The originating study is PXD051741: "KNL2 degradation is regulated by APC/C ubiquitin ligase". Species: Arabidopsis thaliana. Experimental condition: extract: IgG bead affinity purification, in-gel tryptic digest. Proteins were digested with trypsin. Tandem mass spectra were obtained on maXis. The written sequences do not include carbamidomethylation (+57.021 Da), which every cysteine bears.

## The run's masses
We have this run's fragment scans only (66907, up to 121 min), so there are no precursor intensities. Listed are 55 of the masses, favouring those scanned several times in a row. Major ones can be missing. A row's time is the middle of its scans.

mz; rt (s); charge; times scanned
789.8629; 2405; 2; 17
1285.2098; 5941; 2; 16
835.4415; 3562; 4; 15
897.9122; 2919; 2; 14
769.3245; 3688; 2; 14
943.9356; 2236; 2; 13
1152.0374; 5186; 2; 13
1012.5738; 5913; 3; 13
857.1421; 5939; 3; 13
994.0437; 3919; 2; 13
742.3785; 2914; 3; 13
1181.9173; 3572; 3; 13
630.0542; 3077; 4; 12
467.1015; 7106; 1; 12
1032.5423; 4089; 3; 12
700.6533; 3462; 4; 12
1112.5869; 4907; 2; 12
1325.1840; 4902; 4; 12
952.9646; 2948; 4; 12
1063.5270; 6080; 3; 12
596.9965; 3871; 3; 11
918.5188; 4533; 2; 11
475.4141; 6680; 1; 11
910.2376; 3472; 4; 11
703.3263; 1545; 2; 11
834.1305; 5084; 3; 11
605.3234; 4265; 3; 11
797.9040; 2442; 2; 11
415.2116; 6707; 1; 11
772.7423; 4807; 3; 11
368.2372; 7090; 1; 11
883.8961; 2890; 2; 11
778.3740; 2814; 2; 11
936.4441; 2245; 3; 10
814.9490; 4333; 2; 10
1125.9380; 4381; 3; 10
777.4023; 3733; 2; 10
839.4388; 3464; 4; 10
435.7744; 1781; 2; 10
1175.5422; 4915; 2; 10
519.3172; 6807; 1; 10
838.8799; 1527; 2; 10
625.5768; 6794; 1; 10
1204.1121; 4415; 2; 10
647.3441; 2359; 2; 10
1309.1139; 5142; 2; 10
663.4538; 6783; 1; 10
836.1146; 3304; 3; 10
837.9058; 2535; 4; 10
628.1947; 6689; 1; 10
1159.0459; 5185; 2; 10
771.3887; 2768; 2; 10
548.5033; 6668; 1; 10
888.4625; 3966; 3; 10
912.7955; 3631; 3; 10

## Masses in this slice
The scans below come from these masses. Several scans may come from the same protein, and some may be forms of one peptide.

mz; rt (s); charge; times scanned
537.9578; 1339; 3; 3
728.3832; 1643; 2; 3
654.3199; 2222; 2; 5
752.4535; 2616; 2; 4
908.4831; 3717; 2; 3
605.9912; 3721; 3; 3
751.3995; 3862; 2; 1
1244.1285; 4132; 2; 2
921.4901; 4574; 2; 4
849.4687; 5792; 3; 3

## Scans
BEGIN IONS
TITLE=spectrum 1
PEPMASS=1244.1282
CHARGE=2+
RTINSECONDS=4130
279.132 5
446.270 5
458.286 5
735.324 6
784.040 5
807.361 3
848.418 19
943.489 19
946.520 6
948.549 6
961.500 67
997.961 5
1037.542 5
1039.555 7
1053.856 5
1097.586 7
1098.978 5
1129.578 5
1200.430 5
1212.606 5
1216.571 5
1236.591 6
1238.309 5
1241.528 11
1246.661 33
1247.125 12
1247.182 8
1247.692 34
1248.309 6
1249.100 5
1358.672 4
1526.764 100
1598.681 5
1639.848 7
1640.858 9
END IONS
Peptide: FTSGNDILLPAFSSSATNFATLGR [90%]
From: hypothetical protein (AT9943_LOCUS15640, A0A7G2F313)
Interpreted peaks: 446.270 y4, 1037.542 y10, 1358.672 y13 +FSS, 1526.764 y15 +PA, 1639.848 y16 +L, 848.418 b8, 961.500 b9 +L, 943.489 b9-18, 1640.858 y16 isotope

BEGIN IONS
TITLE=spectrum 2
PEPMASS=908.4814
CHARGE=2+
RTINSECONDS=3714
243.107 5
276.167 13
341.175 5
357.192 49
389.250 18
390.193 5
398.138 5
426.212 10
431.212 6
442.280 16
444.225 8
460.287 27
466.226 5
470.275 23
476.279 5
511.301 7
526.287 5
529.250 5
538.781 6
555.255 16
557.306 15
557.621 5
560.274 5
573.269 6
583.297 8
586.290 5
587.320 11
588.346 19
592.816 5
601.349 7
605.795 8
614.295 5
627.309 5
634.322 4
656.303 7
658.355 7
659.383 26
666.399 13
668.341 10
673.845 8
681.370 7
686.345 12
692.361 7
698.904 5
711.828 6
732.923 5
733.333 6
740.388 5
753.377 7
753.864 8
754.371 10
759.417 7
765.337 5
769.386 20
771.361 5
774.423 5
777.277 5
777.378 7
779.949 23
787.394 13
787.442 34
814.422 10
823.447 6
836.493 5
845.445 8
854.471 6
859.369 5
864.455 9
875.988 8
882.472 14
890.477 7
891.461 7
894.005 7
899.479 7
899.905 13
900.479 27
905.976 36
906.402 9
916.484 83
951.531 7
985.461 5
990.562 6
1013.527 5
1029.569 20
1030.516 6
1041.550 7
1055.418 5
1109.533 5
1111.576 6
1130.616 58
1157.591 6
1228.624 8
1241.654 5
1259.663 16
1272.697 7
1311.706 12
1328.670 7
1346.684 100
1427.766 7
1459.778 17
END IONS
Peptide: LGWISETIEQAQAITR [99%]
From: hypothetical protein (AT9943_LOCUS15640, A0A7G2F313)
Interpreted peaks: 276.167 y2 +TR, 389.250 y3 +I, 460.287 y4 +A, 588.346 y5 +Q, 659.383 y6 +A, 787.442 y7 +Q, 916.484 y8 +E, 1029.569 y9 +I, 1130.616 y10 +T, 1259.663 y11 +E, 1346.684 y12 +S, 673.845 y12(2+), 1459.778 y13 +I, 357.192 b3 +LGW, 470.275 b4 +I, 557.306 b5 +S, 686.345 b6 +E, 787.394 b7 +T, 900.479 b8 +I, 1157.591 b10 +EQ, 1228.624 b11 +A, 442.280 y4-18, 1241.654 y11-18, 1328.670 y12-18, 814.422 y14-18(2+), 668.341 b6-18, 769.386 b7-18, 882.472 b8-18, 658.355 a6, 899.479 prec-18(2+), 431.212 int(ISET), 444.225 int(GWIS)

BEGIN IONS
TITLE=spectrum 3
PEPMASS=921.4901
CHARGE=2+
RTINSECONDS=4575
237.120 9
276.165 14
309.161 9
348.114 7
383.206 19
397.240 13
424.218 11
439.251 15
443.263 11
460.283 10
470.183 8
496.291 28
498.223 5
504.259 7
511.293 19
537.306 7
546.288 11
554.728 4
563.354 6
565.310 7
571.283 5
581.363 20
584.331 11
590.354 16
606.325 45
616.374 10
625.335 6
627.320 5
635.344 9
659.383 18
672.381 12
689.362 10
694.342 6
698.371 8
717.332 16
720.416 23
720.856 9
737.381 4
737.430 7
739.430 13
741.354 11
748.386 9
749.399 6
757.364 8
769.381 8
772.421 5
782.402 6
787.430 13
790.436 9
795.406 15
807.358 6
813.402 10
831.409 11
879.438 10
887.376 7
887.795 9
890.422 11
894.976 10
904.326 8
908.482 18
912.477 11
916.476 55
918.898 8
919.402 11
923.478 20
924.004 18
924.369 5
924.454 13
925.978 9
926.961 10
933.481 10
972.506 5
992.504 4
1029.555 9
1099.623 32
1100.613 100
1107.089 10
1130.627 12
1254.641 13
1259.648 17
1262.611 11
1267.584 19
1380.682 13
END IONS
Relative to scan 2, the neutral mass is about 26.02 Da heavier. The peaks in common include that scan's y2, y4, y6, y7, y8, y9, y10 and y11. Moved by the same mass: scan 2's b3 to 383.206, b4 to 496.291, b7 to 813.402, b11 to 1254.641.
Peptide: (+26.02)-LGWISETIEQAQAITR [85%]; alternatively another sequence or form [15%]
From: hypothetical protein (AT9943_LOCUS15640, A0A7G2F313)
Interpreted peaks: 276.165 y2 +TR, 460.283 y4 +AI, 659.383 y6 +AQ, 787.430 y7 +Q, 916.476 y8 +E, 1029.555 y9 +I, 1130.627 y10 +T, 1259.648 y11 +E, 383.206 b3 +(+26.02)-LGW, 496.291 b4 +I, 813.402 b7 +SET, 1254.641 b11, 443.263 y4-17, 565.310 b5-18, 694.342 b6-18, 795.406 b7-18, 908.482 b8-18, 912.477 prec-18(2+)

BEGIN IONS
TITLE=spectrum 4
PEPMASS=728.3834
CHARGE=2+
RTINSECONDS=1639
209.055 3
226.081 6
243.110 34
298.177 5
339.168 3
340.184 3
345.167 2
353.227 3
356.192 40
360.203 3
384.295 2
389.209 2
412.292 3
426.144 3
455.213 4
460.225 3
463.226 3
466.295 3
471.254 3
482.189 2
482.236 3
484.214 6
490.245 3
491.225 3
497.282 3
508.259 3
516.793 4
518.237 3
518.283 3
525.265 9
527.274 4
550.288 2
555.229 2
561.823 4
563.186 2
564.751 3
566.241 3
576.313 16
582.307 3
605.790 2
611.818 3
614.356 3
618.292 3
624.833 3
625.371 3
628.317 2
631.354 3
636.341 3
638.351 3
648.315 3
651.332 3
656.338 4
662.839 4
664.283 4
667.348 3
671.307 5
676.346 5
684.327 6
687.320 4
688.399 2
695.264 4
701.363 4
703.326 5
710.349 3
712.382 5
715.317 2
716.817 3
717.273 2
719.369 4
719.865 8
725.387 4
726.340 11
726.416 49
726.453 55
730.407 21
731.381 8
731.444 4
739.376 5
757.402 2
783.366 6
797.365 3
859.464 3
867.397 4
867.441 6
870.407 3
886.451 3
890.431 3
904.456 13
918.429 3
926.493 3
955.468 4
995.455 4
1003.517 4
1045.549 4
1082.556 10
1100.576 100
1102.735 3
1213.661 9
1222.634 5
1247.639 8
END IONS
Peptide: NQIPVEHIYQSK [99%]
From: hypothetical protein (AT9943_LOCUS15640, A0A7G2F313)
Interpreted peaks: 525.265 y4, 638.351 y5 +I, 904.456 y7 +EH, 1003.517 y8 +V, 1100.576 y9 +P, 1213.661 y10 +I, 243.110 b2 +NQ, 356.192 b3 +I, 1222.634 b10, 611.818 b10(2+), 757.402 y6-18, 886.451 y7-18, 1082.556 y9-18, 662.839 y11-17(2+), 226.081 b2-17, 339.168 b3-17, 719.369 prec-18(2+), 719.865 prec-17(2+), 576.313 int(PVEHI), 739.376 int(PVEHIY)

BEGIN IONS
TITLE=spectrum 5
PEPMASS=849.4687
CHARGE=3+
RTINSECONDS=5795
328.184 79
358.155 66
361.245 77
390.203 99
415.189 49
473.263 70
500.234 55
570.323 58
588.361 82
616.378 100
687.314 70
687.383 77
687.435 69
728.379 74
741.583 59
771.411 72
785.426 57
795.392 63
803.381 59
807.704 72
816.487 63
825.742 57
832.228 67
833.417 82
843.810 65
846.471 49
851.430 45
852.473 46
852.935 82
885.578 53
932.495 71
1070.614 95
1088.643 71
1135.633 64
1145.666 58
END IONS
Peptide: LFELLSELVEEVGSTNVVQVITK [90%]
From: hypothetical protein (AT9943_LOCUS15640, A0A7G2F313)
Interpreted peaks: 361.245 y3 +ITK, 588.361 y5 +QV, 687.435 y6 +V, 1088.643 y10, 1145.666 y11 +G, 687.383 y13(2+) +EV, 390.203 b3 +LFE, 616.378 b5 +LL, 1070.614 y10-18, 843.810 prec-17(3+)

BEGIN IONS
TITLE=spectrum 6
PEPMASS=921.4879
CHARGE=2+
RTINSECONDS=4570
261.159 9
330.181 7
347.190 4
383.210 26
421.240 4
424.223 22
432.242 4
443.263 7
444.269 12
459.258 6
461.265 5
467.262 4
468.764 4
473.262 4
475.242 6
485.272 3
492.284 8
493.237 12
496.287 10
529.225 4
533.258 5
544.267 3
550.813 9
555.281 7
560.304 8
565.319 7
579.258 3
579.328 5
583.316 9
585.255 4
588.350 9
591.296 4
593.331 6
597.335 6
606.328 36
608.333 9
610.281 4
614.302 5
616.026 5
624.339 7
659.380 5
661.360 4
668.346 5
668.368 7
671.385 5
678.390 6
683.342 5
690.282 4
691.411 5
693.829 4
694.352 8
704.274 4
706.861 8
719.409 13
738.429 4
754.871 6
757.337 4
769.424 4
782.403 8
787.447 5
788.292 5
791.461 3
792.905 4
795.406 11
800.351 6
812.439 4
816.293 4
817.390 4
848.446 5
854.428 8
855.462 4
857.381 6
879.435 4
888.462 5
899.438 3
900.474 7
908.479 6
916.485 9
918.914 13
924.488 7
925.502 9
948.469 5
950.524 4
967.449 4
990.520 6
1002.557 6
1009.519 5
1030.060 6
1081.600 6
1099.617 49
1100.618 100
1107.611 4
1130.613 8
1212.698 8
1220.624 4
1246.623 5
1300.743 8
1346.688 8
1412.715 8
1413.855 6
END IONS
Same precursor as scan 3 and at about the same time. The peaks in common include scan 3's b3, b4, y6, y7, y8 and y10.
Peptide: (+26.02)-LGWISETIEQAQAITR [85%]; alternatively another sequence or form [15%]
From: hypothetical protein (AT9943_LOCUS15640, A0A7G2F313)
Interpreted peaks: 588.350 y5, 659.380 y6 +A, 787.447 y7 +Q, 916.485 y8 +E, 1130.613 y10 +TI, 1346.688 y12 +SE, 383.210 b3 +(+26.02)-LGW, 496.287 b4 +I, 583.316 b5 +S, 443.263 y4-17, 769.424 y7-18, 565.319 b5-18, 694.352 b6-18, 795.406 b7-18, 908.479 b8-18

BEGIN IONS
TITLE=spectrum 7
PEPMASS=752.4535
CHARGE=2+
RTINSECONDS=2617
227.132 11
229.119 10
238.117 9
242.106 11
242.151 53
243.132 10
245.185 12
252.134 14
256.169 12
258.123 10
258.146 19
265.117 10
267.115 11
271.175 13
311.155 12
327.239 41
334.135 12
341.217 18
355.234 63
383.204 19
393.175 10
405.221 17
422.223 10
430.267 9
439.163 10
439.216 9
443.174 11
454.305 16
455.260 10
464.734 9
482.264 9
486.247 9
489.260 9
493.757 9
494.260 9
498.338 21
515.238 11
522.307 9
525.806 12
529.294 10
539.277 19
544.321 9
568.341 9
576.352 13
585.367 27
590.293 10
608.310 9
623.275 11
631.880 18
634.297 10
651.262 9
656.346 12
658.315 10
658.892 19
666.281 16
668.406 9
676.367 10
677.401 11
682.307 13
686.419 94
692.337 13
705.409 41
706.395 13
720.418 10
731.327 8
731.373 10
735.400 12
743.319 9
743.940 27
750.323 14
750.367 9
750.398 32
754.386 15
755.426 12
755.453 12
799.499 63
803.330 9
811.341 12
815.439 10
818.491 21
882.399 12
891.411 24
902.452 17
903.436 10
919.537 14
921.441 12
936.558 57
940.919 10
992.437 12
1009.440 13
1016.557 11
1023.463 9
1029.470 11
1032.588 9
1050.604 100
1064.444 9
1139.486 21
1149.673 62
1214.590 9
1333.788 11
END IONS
Peptide: AVALVNHLTSPLLR [99%]
From: hypothetical protein (AT9943_LOCUS15640, A0A7G2F313)
Interpreted peaks: 498.338 y4, 585.367 y5 +S, 686.419 y6 +T, 799.499 y7 +L, 936.558 y8 +H, 1050.604 y9 +N, 525.806 y9(2+), 1149.673 y10 +V, 631.880 y11(2+) +L, 1333.788 y12 +A, 242.151 b3 +AVA, 355.234 b4 +L, 454.305 b5 +V, 568.341 b6 +N, 705.409 b7 +H, 818.491 b8 +L, 919.537 b9 +T, 271.175 y2-17, 668.406 y6-18, 1032.588 y9-18, 658.892 y12-17(2+), 327.239 a4, 743.940 prec-17(2+)

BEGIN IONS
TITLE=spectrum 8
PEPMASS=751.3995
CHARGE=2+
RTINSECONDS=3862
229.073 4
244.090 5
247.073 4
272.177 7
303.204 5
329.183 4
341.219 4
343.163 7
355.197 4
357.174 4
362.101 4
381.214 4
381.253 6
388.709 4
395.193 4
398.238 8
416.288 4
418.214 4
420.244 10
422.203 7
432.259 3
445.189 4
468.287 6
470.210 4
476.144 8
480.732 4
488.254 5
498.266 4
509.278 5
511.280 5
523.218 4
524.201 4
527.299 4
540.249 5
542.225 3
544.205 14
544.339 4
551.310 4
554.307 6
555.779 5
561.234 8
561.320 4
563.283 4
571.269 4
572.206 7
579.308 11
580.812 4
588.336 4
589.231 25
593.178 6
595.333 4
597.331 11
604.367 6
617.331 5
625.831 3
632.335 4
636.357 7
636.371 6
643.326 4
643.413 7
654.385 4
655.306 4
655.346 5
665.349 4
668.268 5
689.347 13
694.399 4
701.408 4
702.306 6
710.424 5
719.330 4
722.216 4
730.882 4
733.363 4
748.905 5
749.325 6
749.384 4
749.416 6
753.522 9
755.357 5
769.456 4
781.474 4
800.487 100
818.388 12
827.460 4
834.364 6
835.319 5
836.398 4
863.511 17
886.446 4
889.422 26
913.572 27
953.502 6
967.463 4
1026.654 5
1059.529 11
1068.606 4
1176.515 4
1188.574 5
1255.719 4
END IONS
Peptide: DMDNLIPVAISSVK [99%]
From: hypothetical protein (AT9943_LOCUS15640, A0A7G2F313)
Interpreted peaks: 420.244 y4, 604.367 y6 +AI, 800.487 y8 +PV, 913.572 y9 +I, 1026.654 y10 +L, 1255.719 y12 +DN, 247.073 b2 +DM, 362.101 b3 +D, 476.144 b4 +N, 589.231 b5 +L, 702.306 b6 +I, 572.206 b5-17, 561.234 a5, 341.219 int(NLI), 343.163 int(DNL)

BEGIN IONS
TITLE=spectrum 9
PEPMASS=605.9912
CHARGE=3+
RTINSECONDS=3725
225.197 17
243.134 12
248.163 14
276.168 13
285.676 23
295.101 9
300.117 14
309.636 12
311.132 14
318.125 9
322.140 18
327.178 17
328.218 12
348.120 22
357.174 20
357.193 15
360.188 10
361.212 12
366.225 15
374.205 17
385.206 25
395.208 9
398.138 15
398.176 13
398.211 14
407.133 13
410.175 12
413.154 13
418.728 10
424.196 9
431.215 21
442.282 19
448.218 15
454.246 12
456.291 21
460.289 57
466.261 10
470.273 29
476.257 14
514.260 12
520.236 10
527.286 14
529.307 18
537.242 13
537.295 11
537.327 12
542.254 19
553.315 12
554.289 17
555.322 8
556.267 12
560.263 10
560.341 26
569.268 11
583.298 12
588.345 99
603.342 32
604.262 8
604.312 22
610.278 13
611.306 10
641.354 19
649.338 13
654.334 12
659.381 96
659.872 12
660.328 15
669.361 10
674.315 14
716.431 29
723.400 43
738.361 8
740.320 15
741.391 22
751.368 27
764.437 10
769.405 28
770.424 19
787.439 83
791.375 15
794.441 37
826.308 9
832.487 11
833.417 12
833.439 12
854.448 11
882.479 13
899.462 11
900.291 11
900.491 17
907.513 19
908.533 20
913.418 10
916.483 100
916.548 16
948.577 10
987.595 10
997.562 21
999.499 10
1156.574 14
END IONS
The same neutral mass as scan 2, in a different charge state and at about the same time. Recurring here: scan 2's b4, b8, y2, y4, y5, y6, y7 and y8.
Peptide: LGWISETIEQAQAITR [99%]
From: hypothetical protein (AT9943_LOCUS15640, A0A7G2F313)
Interpreted peaks: 276.168 y2 +TR, 460.289 y4 +AI, 588.345 y5 +Q, 659.381 y6 +A, 787.439 y7 +Q, 916.483 y8 +E, 357.193 b3 +LGW, 470.273 b4 +I, 900.491 b8, 442.282 y4-18, 285.676 y5-18(2+), 770.424 y7-17, 899.462 y8-17, 882.479 b8-18, 431.215 int(ISET)

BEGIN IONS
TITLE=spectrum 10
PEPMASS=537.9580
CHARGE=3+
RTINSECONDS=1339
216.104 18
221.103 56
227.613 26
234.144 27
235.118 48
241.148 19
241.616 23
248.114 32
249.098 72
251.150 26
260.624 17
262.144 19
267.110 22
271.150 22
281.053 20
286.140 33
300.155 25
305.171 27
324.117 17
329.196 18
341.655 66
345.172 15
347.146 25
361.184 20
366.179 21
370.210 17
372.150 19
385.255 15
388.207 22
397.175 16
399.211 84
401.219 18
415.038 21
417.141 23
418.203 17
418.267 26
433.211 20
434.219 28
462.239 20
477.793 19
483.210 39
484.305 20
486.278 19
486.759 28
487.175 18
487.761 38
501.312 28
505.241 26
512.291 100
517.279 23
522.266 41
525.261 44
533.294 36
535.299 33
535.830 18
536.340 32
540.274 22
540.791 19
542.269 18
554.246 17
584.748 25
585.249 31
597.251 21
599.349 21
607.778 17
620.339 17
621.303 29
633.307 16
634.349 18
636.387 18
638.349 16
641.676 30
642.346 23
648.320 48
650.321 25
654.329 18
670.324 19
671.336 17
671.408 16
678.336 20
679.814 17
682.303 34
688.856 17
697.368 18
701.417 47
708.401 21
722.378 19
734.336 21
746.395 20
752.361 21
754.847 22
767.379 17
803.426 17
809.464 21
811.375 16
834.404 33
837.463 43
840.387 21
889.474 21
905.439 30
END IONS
Against scan 4, the neutral mass is about 156.10 Da heavier. Shared peaks include that scan's y4 and y5. Shifted by that mass: scan 4's b2 to 399.211 (b3 here), b3 to 512.291 (b4 here).
Peptide: RNQIPVEHIYQSK [99%]
From: hypothetical protein (AT9943_LOCUS15640, A0A7G2F313)
Interpreted peaks: 234.144 y2 +SK, 525.261 y4 +YQ, 638.349 y5 +I, 388.207 y6(2+) +H, 271.150 b2 +RN, 399.211 b3 +Q, 512.291 b4 +I, 305.171 b5(2+) +P, 708.401 b6 +V, 837.463 b7 +E, 487.761 b8(2+) +H, 345.172 y3-17, 620.339 y5-18, 542.269 y9-17(2+), 535.299 b9-18(2+), 809.464 a7, 366.179 int(VEH)

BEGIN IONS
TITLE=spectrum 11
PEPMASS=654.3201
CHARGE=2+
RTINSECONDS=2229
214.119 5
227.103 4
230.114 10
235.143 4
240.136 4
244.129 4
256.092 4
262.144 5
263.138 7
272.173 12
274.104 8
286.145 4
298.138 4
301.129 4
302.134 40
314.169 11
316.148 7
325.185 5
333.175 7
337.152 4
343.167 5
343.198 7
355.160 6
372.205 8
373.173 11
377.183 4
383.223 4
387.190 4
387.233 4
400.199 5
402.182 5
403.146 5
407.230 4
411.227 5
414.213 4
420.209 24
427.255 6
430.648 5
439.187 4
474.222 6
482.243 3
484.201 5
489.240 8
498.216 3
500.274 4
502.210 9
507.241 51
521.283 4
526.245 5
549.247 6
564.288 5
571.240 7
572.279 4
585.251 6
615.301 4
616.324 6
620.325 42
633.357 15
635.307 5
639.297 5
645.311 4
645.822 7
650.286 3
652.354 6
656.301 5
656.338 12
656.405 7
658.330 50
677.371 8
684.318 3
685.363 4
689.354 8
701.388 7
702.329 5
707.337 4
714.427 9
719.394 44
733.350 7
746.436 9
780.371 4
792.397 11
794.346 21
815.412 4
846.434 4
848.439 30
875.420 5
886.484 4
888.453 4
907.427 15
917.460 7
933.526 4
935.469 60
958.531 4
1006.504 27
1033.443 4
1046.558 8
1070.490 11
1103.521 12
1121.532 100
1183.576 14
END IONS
Peptide: SVDASEVLSSADK [99%]
From: hypothetical protein (AT9943_LOCUS15640, A0A7G2F313)
Interpreted peaks: 333.175 y3 +ADK, 420.209 y4 +S, 507.241 y5 +S, 620.325 y6 +L, 719.394 y7 +V, 848.439 y8 +E, 935.469 y9 +S, 1006.504 y10 +A, 1121.532 y11 +D, 302.134 b3 +SVD, 373.173 b4 +A, 244.129 y2-18, 316.148 y3-17, 701.388 y7-18, 917.460 y9-18, 1103.521 y11-18, 355.160 b4-18, 571.240 b6-18, 645.311 prec-18(2+), 256.092 int(DAS-18), 274.104 int(DAS), 387.190 int(ASEV), 403.146 int(DASE)

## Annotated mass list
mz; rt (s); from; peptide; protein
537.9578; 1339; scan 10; RNQIPVEHIYQSK; hypothetical protein (A0A7G2F313)
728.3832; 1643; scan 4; NQIPVEHIYQSK; hypothetical protein (A0A7G2F313)
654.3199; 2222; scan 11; SVDASEVLSSADK; hypothetical protein (A0A7G2F313)
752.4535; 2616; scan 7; AVALVNHLTSPLLR; hypothetical protein (A0A7G2F313)
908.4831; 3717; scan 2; LGWISETIEQAQAITR; hypothetical protein (A0A7G2F313)
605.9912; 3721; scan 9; LGWISETIEQAQAITR; hypothetical protein (A0A7G2F313)
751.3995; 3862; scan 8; DMDNLIPVAISSVK; hypothetical protein (A0A7G2F313)
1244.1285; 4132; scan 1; FTSGNDILLPAFSSSATNFATLGR; hypothetical protein (A0A7G2F313)
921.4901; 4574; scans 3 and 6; (+26.02)-LGWISETIEQAQAITR; hypothetical protein (A0A7G2F313)
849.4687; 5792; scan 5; LFELLSELVEEVGSTNVVQVITK; hypothetical protein (A0A7G2F313)

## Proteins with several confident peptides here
- Scans 1, 2, 3, 4, 5, 6, 7, 8, 9, 10 and 11: 8 peptides of hypothetical protein (AT9943_LOCUS15640, A0A7G2F313). These scans cover residues 167-180, 298-333, 372-387, 402-425, 467-480 and 642-654 of its 1003 residues.